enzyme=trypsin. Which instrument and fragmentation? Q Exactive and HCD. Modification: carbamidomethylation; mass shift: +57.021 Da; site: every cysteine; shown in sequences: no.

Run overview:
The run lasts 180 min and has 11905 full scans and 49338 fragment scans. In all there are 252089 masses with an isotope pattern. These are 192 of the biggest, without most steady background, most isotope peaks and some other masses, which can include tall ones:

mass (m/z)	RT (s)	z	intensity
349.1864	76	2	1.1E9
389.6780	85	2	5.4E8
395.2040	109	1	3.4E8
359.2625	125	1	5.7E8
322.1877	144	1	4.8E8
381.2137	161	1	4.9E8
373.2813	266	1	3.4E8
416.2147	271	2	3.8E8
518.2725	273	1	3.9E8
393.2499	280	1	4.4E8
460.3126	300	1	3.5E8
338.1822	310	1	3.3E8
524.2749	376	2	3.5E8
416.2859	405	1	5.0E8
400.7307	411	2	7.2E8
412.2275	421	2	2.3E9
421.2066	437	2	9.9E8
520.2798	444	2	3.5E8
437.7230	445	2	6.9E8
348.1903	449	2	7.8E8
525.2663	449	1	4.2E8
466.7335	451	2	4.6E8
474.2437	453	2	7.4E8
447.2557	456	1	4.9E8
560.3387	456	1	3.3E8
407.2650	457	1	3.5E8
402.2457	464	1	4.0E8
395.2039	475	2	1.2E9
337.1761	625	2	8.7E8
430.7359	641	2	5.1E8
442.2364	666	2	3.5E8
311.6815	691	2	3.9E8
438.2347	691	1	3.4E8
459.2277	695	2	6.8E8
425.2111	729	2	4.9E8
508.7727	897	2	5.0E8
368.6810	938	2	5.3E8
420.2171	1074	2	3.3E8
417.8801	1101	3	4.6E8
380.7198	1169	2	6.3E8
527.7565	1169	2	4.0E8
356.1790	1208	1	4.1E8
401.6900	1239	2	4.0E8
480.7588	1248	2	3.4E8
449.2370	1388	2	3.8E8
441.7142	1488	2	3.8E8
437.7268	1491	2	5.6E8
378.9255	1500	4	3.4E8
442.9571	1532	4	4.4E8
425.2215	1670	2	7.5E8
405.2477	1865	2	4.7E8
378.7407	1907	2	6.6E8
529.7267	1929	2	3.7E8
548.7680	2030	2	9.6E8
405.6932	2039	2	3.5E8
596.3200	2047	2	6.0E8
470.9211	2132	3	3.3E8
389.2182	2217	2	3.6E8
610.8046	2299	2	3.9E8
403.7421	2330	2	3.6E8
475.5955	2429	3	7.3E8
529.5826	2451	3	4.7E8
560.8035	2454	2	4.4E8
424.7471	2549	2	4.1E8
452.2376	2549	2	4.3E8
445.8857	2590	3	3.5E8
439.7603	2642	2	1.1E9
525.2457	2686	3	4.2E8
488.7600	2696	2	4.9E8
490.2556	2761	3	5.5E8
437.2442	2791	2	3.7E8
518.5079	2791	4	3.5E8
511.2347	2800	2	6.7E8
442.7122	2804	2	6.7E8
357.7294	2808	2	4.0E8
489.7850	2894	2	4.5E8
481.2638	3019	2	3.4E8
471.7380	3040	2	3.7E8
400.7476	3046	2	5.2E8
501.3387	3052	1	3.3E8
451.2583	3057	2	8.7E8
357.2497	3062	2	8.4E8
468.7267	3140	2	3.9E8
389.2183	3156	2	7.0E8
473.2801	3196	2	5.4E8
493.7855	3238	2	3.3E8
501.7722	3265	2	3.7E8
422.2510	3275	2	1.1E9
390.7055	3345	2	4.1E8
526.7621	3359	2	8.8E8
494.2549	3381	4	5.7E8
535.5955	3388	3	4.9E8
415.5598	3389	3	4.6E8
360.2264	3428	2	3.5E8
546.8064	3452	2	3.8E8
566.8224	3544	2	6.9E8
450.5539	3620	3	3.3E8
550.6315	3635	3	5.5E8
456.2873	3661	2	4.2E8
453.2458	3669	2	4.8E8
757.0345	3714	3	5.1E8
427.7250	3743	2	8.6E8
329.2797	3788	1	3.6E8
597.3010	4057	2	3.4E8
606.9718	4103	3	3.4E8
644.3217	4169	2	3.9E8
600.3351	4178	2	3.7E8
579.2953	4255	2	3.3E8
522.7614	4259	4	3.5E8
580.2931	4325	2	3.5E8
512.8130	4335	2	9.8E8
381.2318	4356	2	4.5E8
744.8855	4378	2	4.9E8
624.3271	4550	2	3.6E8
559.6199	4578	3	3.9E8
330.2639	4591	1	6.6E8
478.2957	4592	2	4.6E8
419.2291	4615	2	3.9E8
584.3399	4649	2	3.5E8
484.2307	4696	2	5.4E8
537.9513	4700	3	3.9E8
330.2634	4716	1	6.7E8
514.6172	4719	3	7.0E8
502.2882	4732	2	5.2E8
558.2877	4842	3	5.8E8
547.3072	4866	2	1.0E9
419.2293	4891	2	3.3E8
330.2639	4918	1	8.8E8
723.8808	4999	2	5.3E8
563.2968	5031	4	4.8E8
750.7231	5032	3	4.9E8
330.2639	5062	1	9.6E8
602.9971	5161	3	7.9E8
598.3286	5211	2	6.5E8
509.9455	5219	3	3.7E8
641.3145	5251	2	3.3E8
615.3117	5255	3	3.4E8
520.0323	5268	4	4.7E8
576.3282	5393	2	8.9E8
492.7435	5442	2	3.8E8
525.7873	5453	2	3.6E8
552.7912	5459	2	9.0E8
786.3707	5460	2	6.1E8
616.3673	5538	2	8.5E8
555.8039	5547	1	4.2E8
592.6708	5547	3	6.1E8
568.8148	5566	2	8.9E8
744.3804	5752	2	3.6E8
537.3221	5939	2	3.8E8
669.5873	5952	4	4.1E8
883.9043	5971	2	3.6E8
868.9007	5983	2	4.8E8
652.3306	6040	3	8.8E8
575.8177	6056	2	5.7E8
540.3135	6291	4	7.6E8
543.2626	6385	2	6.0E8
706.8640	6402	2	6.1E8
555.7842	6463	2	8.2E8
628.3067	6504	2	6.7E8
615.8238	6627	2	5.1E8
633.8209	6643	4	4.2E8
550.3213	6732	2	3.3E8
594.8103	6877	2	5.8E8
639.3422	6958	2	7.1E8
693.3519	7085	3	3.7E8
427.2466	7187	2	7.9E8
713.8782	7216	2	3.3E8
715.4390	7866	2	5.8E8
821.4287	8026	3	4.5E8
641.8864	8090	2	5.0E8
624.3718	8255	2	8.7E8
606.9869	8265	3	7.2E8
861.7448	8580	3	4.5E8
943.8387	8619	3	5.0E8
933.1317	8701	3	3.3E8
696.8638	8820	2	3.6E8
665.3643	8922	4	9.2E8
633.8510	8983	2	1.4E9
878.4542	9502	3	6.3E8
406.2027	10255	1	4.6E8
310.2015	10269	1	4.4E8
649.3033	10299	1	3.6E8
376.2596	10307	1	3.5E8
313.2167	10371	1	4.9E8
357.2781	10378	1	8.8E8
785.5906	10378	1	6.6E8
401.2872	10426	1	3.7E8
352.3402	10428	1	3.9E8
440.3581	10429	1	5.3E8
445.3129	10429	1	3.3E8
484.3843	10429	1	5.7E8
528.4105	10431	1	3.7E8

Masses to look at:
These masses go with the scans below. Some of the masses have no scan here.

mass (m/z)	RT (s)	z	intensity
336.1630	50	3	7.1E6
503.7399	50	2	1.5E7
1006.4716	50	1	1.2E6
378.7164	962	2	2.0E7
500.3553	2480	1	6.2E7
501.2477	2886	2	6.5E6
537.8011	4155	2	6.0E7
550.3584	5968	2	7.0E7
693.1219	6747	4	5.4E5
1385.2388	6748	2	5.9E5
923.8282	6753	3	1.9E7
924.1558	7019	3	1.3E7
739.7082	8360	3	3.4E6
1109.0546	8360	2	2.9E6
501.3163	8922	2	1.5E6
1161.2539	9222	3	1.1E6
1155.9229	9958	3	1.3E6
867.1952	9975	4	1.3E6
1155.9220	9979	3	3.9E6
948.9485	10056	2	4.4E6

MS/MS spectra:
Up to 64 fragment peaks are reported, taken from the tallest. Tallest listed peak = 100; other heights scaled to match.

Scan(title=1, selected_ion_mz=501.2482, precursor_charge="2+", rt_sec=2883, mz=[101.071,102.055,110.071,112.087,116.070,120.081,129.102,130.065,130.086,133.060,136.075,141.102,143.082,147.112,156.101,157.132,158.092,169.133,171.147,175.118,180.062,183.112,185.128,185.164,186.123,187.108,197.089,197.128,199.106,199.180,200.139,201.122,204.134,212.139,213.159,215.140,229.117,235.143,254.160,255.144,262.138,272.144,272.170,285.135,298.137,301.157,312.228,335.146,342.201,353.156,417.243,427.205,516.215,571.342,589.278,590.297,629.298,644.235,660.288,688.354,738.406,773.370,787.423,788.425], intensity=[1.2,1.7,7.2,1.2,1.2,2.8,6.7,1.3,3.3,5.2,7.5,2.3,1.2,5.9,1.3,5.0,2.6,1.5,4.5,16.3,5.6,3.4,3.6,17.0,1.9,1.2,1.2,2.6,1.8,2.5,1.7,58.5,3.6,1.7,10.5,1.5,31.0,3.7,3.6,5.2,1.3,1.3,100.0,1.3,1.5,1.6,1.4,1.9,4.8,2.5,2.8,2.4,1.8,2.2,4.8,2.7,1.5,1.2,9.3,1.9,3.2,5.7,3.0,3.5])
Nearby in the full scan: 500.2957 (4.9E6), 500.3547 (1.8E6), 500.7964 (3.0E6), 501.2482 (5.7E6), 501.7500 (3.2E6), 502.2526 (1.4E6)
Identified fragments: none
Match: no peptide assigned

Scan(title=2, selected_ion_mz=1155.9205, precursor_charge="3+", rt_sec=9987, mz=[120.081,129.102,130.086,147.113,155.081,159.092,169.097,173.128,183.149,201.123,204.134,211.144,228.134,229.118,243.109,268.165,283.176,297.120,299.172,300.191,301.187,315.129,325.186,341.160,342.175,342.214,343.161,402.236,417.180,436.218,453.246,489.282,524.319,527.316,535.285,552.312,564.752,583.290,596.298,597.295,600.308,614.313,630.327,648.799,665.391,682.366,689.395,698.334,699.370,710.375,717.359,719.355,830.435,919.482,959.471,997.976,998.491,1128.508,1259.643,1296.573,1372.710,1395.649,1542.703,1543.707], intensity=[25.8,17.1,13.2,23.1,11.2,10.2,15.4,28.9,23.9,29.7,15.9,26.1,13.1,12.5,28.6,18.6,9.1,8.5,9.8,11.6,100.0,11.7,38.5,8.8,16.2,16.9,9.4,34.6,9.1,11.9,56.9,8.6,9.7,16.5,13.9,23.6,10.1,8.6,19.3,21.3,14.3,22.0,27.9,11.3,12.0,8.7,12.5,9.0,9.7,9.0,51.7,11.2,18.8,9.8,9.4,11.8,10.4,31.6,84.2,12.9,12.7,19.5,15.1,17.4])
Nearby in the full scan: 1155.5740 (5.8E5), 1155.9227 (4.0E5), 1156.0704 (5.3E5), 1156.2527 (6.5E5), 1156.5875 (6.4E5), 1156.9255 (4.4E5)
Identified fragments: 147.113: y1, 689.395: y6, 919.482: y8, 1259.643: y11, 630.327: y11++, 1372.710: y12, 1128.508: b11, 564.752: b11++, 1296.573: b13, 648.799: b13++, 1395.649: b14, 698.334: b14++, 1542.703: b15, 997.976: b19++, 129.102: y1-H2O, 130.086: y1-NH3, 243.109: internal GGQ, 268.165: internal PAV, 325.186: internal PLN, 341.160: internal PGW, 342.175: internal NQV, 552.312: internal PLNQV, 665.391: internal PLNQVI, 120.081: F immonium, 159.092: W immonium, 1543.707: b15 iso1
Match: VFDSTAQHGGQPAVFPLNQVIPGWTEGLQLMK [good]

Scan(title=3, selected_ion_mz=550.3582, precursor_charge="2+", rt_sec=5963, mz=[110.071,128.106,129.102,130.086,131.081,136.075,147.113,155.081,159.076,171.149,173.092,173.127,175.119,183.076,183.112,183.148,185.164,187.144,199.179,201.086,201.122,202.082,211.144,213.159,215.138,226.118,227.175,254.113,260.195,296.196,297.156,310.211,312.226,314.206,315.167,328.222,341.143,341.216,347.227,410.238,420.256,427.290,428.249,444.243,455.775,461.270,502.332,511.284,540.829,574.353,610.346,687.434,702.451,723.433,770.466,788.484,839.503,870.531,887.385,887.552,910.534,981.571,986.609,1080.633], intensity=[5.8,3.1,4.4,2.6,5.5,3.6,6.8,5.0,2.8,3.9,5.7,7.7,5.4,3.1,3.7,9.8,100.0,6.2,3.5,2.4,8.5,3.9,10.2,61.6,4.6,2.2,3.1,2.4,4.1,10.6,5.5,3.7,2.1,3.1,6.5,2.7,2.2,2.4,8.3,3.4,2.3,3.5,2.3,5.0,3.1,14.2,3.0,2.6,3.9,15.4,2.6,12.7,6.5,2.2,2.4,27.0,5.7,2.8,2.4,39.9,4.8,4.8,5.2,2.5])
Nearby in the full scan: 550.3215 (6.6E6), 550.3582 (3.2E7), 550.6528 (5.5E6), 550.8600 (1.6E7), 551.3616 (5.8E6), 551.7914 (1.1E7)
Identified fragments: 147.113: y1, 260.195: y2, 347.227: y3, 461.270: y4, 574.353: y5, 687.434: y6, 788.484: y7, 887.552: y8, 213.159: b2, 312.226: b3, 129.102: y1-H2O, 130.086: y1-NH3, 444.243: y4-NH3, 770.466: y7-H2O, 870.531: y8-NH3, 185.164: a2, 173.127: internal VT-CO, 183.112: internal VT-H2O, 187.144: internal TL-CO, 199.179: internal LI-CO, 201.122: internal VT, 202.082: internal NS, 215.138: internal TL, 227.175: internal LI, 296.196: internal VTL-H2O, 297.156: internal INS-H2O, 310.211: internal TLI-H2O, 314.206: internal VTL, 315.167: internal INS, 328.222: internal TLI, 341.216: internal LIN, 427.290: internal VTLI, 428.249: internal LINS
Match: IVVTLINSLK [firm]

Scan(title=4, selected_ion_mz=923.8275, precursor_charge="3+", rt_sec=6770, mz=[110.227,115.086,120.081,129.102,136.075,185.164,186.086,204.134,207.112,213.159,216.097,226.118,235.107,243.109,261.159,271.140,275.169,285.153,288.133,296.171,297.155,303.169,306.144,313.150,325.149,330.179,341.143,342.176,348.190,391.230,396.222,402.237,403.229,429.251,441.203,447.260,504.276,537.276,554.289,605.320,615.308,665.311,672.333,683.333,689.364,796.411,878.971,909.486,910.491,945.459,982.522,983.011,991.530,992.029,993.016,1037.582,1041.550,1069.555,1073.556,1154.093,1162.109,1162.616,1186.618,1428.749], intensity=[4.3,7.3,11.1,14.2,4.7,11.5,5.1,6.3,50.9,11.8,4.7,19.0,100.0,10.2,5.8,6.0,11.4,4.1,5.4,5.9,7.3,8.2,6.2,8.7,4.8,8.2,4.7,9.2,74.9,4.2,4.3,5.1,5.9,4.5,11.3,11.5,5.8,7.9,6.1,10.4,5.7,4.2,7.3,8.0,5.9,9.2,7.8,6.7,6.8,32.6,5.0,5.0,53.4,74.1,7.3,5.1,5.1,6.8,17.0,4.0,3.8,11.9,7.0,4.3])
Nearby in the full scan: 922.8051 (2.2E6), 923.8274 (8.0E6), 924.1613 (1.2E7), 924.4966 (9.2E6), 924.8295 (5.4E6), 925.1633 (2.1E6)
Identified fragments: 204.134: y2, 275.169: y3, 403.229: y5, 504.276: y6, 605.320: y7, 303.169: y7++, 945.459: y10, 1073.556: y11, 537.276: y11++, 1428.749: y14, 878.971: y17++, 991.530: y19++, 1162.109: y23++, 235.107: b2, 348.190: b3, 447.260: b4, 689.364: b7, 129.102: y1-H2O, 982.522: y19-H2O++, 983.011: y19-NH3++, 330.179: b3-H2O, 429.251: b4-H2O, 615.308: b6-NH3, 672.333: b7-NH3, 207.112: a2, 185.164: internal LV-CO, 186.086: internal AN, 213.159: internal LV, 216.097: internal QS, 226.118: internal PQ, 243.109: internal ANG, 261.159: internal FL, 271.140: internal NGV, 285.153: internal VAN, 313.150: internal PQS, 341.143: internal PQD, 342.176: internal VANG, 554.289: internal PQSQL, 683.333: internal PQSQLE, 120.081: F immonium, 992.029: y19++ iso1
Match: SFLVANGVPQSQLELIKPQDTTGAAGK [firm]

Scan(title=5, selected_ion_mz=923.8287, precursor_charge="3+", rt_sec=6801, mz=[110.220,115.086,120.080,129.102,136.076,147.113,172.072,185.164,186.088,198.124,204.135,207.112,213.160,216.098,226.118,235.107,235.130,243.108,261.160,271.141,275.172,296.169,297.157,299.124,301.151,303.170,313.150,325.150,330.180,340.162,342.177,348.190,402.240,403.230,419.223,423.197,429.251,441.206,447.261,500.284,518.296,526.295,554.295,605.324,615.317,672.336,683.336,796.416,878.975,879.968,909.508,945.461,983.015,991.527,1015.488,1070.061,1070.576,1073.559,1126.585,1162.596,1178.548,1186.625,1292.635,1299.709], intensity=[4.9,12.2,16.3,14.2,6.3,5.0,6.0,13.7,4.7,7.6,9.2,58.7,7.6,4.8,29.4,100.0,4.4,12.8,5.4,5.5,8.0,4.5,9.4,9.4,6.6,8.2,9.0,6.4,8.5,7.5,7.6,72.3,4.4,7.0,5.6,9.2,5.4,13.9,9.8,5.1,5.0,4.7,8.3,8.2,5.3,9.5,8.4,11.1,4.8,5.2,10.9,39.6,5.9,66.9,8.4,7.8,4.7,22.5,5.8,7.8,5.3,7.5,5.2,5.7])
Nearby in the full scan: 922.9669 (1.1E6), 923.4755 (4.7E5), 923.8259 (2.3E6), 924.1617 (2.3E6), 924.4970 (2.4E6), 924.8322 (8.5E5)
Same precursor as scan 4. Shared peaks include scan 4's y3, y5, y7, y7++, y10, y11, y17++ and y19++.
Identified fragments: 147.113: y1, 204.135: y2, 275.172: y3, 403.230: y5, 605.324: y7, 303.170: y7++, 945.461: y10, 1073.559: y11, 1186.625: y12, 1299.709: y13, 878.975: y17++, 991.527: y19++, 1126.585: y22++, 235.107: b2, 348.190: b3, 447.261: b4, 518.296: b5, 129.102: y1-H2O, 983.015: y19-NH3++, 330.180: b3-H2O, 429.251: b4-H2O, 500.284: b5-H2O, 615.317: b6-NH3, 672.336: b7-NH3, 207.112: a2, 172.072: internal NG, 185.164: internal LV-CO, 186.088: internal AN, 198.124: internal PQ-CO, 213.160: internal LV, 216.098: internal QS, 226.118: internal PQ, 243.108: internal ANG, 261.160: internal FL, 271.141: internal NGV, 301.151: internal TGAA, 313.150: internal PQS, 342.177: internal VANG, 441.206: internal PQSQ, 554.295: internal PQSQL, 683.336: internal PQSQLE, 120.080: F immonium
Match: SFLVANGVPQSQLELIKPQDTTGAAGK [firm]

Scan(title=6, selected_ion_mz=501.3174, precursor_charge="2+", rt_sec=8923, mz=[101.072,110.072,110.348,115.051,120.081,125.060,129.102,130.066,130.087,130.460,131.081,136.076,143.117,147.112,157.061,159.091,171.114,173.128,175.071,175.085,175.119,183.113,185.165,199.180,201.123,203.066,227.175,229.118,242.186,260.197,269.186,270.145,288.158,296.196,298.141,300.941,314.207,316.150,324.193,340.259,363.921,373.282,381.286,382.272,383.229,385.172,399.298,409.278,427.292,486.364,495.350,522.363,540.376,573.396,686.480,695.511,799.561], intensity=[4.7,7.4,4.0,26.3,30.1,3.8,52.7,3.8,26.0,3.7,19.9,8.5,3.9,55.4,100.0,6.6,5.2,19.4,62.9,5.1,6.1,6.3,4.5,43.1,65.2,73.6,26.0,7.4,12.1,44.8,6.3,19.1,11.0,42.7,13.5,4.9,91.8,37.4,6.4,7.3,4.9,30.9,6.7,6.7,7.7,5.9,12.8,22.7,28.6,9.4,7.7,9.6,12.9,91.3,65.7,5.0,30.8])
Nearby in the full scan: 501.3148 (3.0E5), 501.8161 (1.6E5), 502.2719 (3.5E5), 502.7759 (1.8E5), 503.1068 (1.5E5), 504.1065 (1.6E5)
Identified fragments: 147.112: y1, 260.197: y2, 373.282: y3, 486.364: y4, 573.396: y5, 686.480: y6, 799.561: y7, 203.066: b2, 316.150: b3, 129.102: y1-H2O, 130.087: y1-NH3, 242.186: y2-H2O, 298.141: b3-H2O, 175.071: a2, 288.158: a3, 173.128: internal LS-CO, 183.113: internal LS-H2O, 199.180: internal IL-CO, 201.123: internal LS, 227.175: internal IL, 229.118: internal DI, 296.196: internal ILS-H2O, 314.207: internal ILS, 340.259: internal LLI, 427.292: internal ILSL
Match: SDILSLLIK [firm]

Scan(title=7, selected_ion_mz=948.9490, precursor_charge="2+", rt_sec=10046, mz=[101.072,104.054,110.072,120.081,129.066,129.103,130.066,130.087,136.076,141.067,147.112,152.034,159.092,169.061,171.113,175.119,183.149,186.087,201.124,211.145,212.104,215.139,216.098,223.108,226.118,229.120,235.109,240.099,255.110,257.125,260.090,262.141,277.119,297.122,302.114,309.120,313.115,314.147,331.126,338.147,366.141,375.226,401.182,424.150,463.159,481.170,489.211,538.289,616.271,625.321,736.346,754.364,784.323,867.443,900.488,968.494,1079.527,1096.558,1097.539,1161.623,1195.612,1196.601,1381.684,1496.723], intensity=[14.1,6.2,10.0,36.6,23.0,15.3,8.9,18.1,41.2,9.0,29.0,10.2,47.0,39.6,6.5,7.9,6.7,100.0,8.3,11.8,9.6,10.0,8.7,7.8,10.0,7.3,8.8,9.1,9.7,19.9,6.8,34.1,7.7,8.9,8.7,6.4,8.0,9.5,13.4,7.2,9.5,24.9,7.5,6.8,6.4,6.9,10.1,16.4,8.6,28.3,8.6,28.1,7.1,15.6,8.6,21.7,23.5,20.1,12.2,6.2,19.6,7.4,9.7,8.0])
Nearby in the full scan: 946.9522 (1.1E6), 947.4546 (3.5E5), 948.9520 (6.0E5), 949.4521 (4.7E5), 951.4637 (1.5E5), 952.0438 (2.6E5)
Identified fragments: 147.112: y1, 262.141: y2, 375.226: y3, 538.289: y4, 625.321: y5, 754.364: y6, 867.443: y7, 968.494: y8, 1096.558: y9, 1195.612: y10, 1381.684: y11, 1496.723: y12, 186.087: b2, 257.125: b3, 314.147: b4, 401.182: b5, 129.103: y1-H2O, 130.087: y1-NH3, 736.346: y6-H2O, 1079.527: y9-NH3, 169.061: b2-NH3, 240.099: b3-NH3, 297.122: b4-NH3, 784.323: b8-NH3, 129.066: internal AG, 201.124: internal LD-CO, 215.139: internal TI, 216.098: internal AGS, 229.120: internal LD, 260.090: internal GSD, 302.114: internal DW, 331.126: internal AGSD, 101.072: Q immonium, 136.076: Y immonium, 159.092: W immonium
Match: GQAGSDWVQTIESYLDK [firm]

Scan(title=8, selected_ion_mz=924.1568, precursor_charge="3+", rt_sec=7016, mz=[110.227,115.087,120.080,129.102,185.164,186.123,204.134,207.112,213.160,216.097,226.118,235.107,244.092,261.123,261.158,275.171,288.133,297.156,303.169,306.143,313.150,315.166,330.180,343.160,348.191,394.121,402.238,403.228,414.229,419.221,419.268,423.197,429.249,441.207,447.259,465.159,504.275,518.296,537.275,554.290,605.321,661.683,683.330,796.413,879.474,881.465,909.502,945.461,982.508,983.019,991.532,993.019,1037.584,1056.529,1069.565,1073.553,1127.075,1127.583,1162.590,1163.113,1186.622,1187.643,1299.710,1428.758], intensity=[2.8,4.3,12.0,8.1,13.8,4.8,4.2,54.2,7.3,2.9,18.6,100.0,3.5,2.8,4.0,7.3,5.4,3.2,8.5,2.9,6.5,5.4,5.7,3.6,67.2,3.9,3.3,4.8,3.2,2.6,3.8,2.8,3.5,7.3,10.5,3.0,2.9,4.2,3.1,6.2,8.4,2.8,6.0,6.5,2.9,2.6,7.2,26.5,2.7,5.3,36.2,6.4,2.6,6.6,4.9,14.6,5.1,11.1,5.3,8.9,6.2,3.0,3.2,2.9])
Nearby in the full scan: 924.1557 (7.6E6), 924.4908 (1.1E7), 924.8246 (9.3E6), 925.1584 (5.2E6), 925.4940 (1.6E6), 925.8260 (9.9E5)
Relative to scan 5, the neutral mass is about 0.98 Da heavier. Shared peaks include scan 5's y5, y7, y7++, y10, y11, y12, y13 and y19++. Shifted by that mass, divided by the ion's charge: scan 5's y22++ to 1127.075.
Identified fragments: 204.134: y2, 275.171: y3, 403.228: y5, 504.275: y6, 605.321: y7, 303.169: y7++, 945.461: y10, 1073.553: y11, 537.275: y11++, 1186.622: y12, 1299.710: y13, 1428.758: y14, 991.532: y19++, 1069.565: y21++, 1127.075: y22++, 1162.590: y23++, 235.107: b2, 348.191: b3, 447.259: b4, 518.296: b5, 129.102: y1-H2O, 186.123: y2-H2O, 1056.529: y11-NH3, 982.508: y19-H2O++, 983.019: y19-NH3++, 330.180: b3-H2O, 429.249: b4-H2O, 207.112: a2, 185.164: internal LV-CO, 213.160: internal LV, 216.097: internal QS, 226.118: internal PQ, 244.092: internal QD, 261.158: internal FL, 313.150: internal PQS, 343.160: internal VAN[Deamidated]G, 441.207: internal PQSQ, 554.290: internal PQSQL, 683.330: internal PQSQLE, 120.080: F immonium, 1127.583: y22++ iso1
Match: SFLVAN[Deamidated]GVPQSQLELIKPQDTTGAAGK [firm]

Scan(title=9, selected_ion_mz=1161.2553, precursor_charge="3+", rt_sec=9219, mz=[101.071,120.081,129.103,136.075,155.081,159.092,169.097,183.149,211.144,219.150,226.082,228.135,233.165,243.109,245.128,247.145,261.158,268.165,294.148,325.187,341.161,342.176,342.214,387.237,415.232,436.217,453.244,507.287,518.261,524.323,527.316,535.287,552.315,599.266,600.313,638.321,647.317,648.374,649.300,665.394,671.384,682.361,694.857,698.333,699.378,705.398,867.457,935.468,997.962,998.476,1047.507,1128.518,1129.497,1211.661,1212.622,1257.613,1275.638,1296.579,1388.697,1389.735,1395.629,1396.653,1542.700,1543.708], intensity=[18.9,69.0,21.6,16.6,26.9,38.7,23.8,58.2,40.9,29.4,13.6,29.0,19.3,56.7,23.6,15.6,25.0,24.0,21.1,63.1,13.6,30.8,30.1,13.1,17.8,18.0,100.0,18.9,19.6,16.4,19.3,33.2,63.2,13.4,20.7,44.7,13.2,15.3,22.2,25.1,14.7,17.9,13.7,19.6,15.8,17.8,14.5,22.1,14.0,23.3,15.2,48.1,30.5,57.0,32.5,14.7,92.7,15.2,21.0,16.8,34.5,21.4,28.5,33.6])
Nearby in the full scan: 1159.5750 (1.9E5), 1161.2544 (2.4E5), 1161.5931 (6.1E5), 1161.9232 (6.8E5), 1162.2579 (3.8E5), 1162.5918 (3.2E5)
Compared with scan 2, this peptide measures about 16.00 Da heavier. Recurring here: that scan's b11, b13 and b14++. Shifted by that mass, divided by the ion's charge: that scan's y6 to 705.398, y8 to 935.468, y11 to 1275.638, y11++ to 638.321, y12 to 1388.697.
Identified fragments: 294.148: y2, 535.287: y4, 648.374: y5, 705.398: y6, 935.468: y8, 1275.638: y11, 638.321: y11++, 1388.697: y12, 694.857: y12++, 247.145: b2, 1128.518: b11, 1296.579: b13, 698.333: b14++, 1047.507: b20++, 129.103: y1-H2O, 518.261: y4-NH3, 1257.613: y11-H2O, 219.150: a2, 243.109: internal GGQ, 268.165: internal PAV, 325.187: internal PLN, 341.161: internal PGW, 342.176: internal NQV, 415.232: internal PAVF, 453.244: internal PLNQ, 552.315: internal PLNQV, 665.394: internal PLNQVI, 101.071: Q immonium, 120.081: F immonium, 159.092: W immonium
Match: VFDSTAQHGGQPAVFPLNQVIPGWTEGLQLM[Oxidation]K [good]

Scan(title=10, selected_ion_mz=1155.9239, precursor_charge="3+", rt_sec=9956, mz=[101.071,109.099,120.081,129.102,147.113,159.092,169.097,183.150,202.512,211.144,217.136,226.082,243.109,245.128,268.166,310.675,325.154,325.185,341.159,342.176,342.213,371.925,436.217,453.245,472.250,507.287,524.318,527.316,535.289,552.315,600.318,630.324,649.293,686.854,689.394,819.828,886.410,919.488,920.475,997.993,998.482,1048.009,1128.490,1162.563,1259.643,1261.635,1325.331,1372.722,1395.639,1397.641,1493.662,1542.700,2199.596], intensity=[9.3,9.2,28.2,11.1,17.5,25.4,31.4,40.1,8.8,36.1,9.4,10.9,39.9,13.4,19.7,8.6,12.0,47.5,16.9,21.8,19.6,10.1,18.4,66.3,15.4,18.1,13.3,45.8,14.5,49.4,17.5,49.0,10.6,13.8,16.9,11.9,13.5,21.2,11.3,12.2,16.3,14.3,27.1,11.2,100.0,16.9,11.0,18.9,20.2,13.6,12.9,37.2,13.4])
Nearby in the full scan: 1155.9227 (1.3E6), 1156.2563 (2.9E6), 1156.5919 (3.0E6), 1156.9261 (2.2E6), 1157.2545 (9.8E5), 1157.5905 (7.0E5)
The same precursor as scan 2. Shared peaks include scan 2's b14, b19++, y1, y6, y8, y11, y11++ and y12.
Identified fragments: 147.113: y1, 689.394: y6, 919.488: y8, 1259.643: y11, 630.324: y11++, 1372.722: y12, 886.410: b8, 1128.490: b11, 1395.639: b14, 997.993: b19++, 129.102: y1-H2O, 243.109: internal GGQ, 268.166: internal PAV, 325.185: internal PLN, 341.159: internal PGW, 342.176: internal NQV, 453.245: internal PLNQ, 472.250: internal FPLN, 552.315: internal PLNQV, 101.071: Q immonium, 120.081: F immonium, 159.092: W immonium
Match: VFDSTAQHGGQPAVFPLNQVIPGWTEGLQLMK [good]

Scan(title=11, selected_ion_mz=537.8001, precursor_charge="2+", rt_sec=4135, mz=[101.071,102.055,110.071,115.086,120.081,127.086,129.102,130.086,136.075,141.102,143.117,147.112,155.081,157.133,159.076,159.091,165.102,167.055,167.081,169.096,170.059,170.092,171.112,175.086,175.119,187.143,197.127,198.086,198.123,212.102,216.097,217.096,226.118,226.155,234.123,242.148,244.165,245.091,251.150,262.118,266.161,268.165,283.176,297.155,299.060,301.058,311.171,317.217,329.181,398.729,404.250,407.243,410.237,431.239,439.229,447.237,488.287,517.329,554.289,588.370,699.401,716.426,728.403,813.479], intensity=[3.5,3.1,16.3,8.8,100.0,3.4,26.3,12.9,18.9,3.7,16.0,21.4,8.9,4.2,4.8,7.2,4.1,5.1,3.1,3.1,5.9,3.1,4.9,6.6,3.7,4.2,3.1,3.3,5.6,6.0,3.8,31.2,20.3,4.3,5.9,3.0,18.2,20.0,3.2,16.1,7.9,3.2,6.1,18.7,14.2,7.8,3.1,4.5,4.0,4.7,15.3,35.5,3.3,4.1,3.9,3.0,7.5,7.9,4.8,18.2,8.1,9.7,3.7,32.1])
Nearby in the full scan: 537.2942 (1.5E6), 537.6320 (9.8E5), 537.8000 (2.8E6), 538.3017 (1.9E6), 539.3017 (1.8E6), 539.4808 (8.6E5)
Identified fragments: 147.112: y1, 317.217: y3, 404.250: y4, 517.329: y5, 588.370: y6, 716.426: y7, 813.479: y8, 407.243: y8++, 262.118: b2, 129.102: y1-H2O, 130.086: y1-NH3, 699.401: y7-NH3, 398.729: y8-NH3++, 245.091: b2-NH3, 234.123: a2, 143.117: internal GL-CO, 171.112: internal GL, 198.123: internal PQ-CO, 212.102: internal NP, 226.118: internal PQ, 297.155: internal PQA, 329.181: internal AISG, 410.237: internal PQAI, 554.289: internal PQAISG, 101.071: Q immonium, 120.081: F immonium
Match: FNPQAISGLK [firm]

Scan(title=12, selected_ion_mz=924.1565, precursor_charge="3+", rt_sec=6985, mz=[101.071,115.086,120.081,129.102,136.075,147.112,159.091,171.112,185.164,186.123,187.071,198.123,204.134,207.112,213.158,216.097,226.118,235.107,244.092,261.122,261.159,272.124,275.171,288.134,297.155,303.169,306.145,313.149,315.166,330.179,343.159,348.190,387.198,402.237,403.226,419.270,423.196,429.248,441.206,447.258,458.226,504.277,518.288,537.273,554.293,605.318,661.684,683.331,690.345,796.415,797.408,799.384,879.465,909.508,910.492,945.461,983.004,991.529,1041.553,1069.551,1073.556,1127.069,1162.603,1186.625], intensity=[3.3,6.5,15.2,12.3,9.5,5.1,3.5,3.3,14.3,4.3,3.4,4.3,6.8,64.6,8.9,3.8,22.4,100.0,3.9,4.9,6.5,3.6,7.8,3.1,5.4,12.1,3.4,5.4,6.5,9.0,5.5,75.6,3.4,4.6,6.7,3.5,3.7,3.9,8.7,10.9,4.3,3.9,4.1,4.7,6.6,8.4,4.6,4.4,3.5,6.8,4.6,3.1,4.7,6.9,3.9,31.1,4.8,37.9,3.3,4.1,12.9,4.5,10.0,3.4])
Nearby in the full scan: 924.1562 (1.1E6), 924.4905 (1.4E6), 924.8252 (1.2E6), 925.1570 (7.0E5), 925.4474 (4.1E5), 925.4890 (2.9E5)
Same precursor as scan 8. Recurring here: scan 8's y7++, y10, y11, y11++, y12, y19++, y22++ and y23++.
Identified fragments: 147.112: y1, 204.134: y2, 275.171: y3, 403.226: y5, 504.277: y6, 605.318: y7, 303.169: y7++, 945.461: y10, 1073.556: y11, 537.273: y11++, 1186.625: y12, 991.529: y19++, 1127.069: y22++, 1162.603: y23++, 235.107: b2, 348.190: b3, 447.258: b4, 518.288: b5, 690.345: b7, 129.102: y1-H2O, 186.123: y2-H2O, 983.004: y19-NH3++, 330.179: b3-H2O, 429.248: b4-H2O, 207.112: a2, 171.112: internal VA, 185.164: internal LV-CO, 187.071: internal AN[Deamidated], 198.123: internal PQ-CO, 213.158: internal LV, 216.097: internal QS, 226.118: internal PQ, 244.092: internal QD, 261.159: internal FL, 272.124: internal N[Deamidated]GV, 313.149: internal PQS, 343.159: internal VAN[Deamidated]G, 441.206: internal PQSQ, 458.226: internal SQLE, 554.293: internal PQSQL, 683.331: internal PQSQLE, 101.071: Q immonium, 120.081: F immonium
Match: SFLVAN[Deamidated]GVPQSQLELIKPQDTTGAAGK [good]

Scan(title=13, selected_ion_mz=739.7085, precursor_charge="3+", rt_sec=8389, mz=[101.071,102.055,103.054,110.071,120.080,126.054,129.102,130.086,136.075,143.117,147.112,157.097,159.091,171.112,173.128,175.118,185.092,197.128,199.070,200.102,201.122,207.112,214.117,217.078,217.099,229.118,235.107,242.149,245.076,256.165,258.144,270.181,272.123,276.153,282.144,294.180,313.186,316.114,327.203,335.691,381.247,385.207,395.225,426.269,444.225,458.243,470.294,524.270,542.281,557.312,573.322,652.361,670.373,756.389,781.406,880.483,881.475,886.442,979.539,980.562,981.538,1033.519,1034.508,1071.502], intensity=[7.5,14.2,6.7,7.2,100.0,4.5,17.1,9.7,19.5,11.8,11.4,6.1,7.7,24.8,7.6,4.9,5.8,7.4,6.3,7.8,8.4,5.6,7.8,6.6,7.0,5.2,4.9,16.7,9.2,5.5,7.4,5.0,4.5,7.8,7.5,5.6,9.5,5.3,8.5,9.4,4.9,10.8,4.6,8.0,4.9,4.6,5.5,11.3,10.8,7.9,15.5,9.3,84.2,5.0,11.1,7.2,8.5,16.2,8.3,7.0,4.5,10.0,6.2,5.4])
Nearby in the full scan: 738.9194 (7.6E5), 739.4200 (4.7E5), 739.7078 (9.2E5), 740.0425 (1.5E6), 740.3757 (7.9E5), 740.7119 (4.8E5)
Identified fragments: 147.112: y1, 276.153: y2, 573.322: y5, 670.373: y6, 335.691: y6++, 886.442: y8, 1033.519: y9, 171.112: b2, 242.149: b3, 313.186: b4, 426.269: b5, 557.312: b6, 1071.502: b11, 129.102: y1-H2O, 130.086: y1-NH3, 258.144: y2-H2O, 652.361: y6-H2O, 781.406: y7-H2O, 143.117: a2, 157.097: internal PS-CO, 173.128: internal SI-CO, 185.092: internal PS, 200.102: internal AQ, 201.122: internal SI, 207.112: internal FS-CO, 214.117: internal AAA, 235.107: internal FS, 245.076: internal DE, 256.165: internal AAL, 282.144: internal PPS, 316.114: internal ADE, 327.203: internal AAAL, 395.225: internal PPSI, 444.225: internal LMAQ, 524.270: internal PPSIE, 101.071: Q immonium, 102.055: E immonium, 120.080: F immonium
Match: VAAALMAQADELFSEPPSIEK [firm]

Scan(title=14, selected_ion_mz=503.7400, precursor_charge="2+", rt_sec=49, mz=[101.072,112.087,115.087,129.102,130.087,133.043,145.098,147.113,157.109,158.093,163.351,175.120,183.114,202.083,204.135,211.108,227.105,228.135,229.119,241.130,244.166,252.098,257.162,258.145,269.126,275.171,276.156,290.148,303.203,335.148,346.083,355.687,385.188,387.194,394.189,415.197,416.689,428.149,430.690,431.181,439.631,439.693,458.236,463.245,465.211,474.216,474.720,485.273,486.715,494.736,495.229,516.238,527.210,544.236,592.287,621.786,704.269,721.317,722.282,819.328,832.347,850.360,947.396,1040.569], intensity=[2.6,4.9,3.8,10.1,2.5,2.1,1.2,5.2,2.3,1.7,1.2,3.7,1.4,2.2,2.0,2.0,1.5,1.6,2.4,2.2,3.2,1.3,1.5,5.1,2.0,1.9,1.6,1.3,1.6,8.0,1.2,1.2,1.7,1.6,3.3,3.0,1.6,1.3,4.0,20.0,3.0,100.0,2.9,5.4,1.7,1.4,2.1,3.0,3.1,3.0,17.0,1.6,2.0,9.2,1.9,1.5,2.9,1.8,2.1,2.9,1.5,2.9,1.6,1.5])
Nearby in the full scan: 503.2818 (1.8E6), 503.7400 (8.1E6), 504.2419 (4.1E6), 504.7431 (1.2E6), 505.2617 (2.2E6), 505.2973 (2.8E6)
Identified fragments: 147.113: y1, 463.245: y3, 592.287: y4, 850.360: y6, 415.197: b3, 544.236: b4, 704.269: b5, 430.690: b6++, 129.102: y1-H2O, 130.087: y1-NH3, 416.689: y6-H2O++, 269.126: b2-NH3, 527.210: b4-NH3, 387.194: a3, 516.238: a4, 494.736: precursor-H2O++, 495.229: precursor-NH3++, 112.087: R-NH3 immonium, 133.043: C(cam) immonium
Match: REEECRK [firm]

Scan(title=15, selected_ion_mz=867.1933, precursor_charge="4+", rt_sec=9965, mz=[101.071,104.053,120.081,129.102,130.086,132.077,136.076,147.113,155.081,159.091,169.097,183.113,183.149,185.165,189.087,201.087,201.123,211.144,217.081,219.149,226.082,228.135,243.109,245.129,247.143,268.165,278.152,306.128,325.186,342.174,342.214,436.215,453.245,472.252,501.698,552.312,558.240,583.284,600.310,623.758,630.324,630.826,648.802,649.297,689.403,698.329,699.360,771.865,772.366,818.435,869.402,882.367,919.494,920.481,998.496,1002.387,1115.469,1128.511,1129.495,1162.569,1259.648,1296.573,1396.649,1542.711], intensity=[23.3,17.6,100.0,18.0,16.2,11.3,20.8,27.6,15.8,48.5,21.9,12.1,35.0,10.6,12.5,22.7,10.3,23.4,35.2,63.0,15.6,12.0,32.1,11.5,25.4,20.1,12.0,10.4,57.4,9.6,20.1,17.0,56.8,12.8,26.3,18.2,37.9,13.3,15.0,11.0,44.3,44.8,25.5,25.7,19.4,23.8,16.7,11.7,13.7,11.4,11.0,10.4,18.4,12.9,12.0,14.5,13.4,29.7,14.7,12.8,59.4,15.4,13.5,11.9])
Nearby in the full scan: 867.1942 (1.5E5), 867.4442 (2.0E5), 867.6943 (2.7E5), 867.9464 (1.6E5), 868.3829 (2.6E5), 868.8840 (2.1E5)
The same neutral mass as scan 2, in a different charge state and at about the same time. Recurring here: that scan's b13++, b14++, b15, y1, y6, y8, y11 and y11++.
Identified fragments: 147.113: y1, 278.152: y2, 689.403: y6, 818.435: y7, 919.494: y8, 1259.648: y11, 630.324: y11++, 247.143: b2, 1128.511: b11, 1296.573: b13, 648.802: b13++, 698.329: b14++, 1542.711: b15, 771.865: b15++, 129.102: y1-H2O, 130.086: y1-NH3, 219.149: a2, 243.109: internal GGQ, 268.165: internal PAV, 325.186: internal PLN, 342.174: internal NQV, 453.245: internal PLNQ, 472.252: internal FPLN, 552.312: internal PLNQV, 101.071: Q immonium, 104.053: M immonium, 120.081: F immonium, 159.091: W immonium, 630.826: y11++ iso1, 772.366: b15++ iso1
Match: VFDSTAQHGGQPAVFPLNQVIPGWTEGLQLMK [good]

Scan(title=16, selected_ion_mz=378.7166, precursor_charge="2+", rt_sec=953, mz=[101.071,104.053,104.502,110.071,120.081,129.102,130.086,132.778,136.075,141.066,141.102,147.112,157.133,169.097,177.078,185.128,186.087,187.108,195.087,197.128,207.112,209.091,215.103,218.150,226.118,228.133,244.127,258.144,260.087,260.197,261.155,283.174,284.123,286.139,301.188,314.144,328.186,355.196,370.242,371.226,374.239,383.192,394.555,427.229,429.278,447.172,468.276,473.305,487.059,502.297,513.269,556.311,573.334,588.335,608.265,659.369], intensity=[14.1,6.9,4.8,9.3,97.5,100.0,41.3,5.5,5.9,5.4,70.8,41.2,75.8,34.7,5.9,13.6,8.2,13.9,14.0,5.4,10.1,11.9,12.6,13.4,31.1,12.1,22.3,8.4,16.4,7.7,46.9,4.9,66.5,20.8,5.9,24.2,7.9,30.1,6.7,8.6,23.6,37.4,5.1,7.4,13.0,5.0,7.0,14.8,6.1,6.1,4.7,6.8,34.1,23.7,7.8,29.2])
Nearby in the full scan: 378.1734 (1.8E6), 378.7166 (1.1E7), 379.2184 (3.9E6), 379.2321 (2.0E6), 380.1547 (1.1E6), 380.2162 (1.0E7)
Identified fragments: 147.112: y1, 261.155: y2, 374.239: y3, 473.305: y4, 588.335: y5, 659.369: y6, 169.097: b2, 284.123: b3, 383.192: b4, 129.102: y1-H2O, 130.086: y1-NH3, 244.127: y2-NH3, 141.102: a2, 355.196: a4, 286.139: internal ADV, 328.186: internal DVL
Match: PADVLNK [firm]

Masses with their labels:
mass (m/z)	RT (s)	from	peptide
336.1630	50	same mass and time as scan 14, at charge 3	REEECRK
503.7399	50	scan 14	REEECRK
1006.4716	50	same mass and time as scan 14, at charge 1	REEECRK
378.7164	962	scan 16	PADVLNK
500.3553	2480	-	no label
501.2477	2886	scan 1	no label
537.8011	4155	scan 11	FNPQAISGLK
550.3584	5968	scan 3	IVVTLINSLK
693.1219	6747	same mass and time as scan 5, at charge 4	SFLVANGVPQSQLELIKPQDTTGAAGK
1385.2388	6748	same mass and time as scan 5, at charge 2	SFLVANGVPQSQLELIKPQDTTGAAGK
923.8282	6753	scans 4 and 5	SFLVANGVPQSQLELIKPQDTTGAAGK
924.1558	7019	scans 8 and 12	SFLVAN[Deamidated]GVPQSQLELIKPQDTTGAAGK
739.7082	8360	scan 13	VAAALMAQADELFSEPPSIEK
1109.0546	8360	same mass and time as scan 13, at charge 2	VAAALMAQADELFSEPPSIEK
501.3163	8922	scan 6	SDILSLLIK
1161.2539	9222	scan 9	VFDSTAQHGGQPAVFPLNQVIPGWTEGLQLM[Oxidation]K
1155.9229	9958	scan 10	VFDSTAQHGGQPAVFPLNQVIPGWTEGLQLMK
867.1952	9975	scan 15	VFDSTAQHGGQPAVFPLNQVIPGWTEGLQLMK
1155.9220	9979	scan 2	VFDSTAQHGGQPAVFPLNQVIPGWTEGLQLMK
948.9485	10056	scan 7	GQAGSDWVQTIESYLDK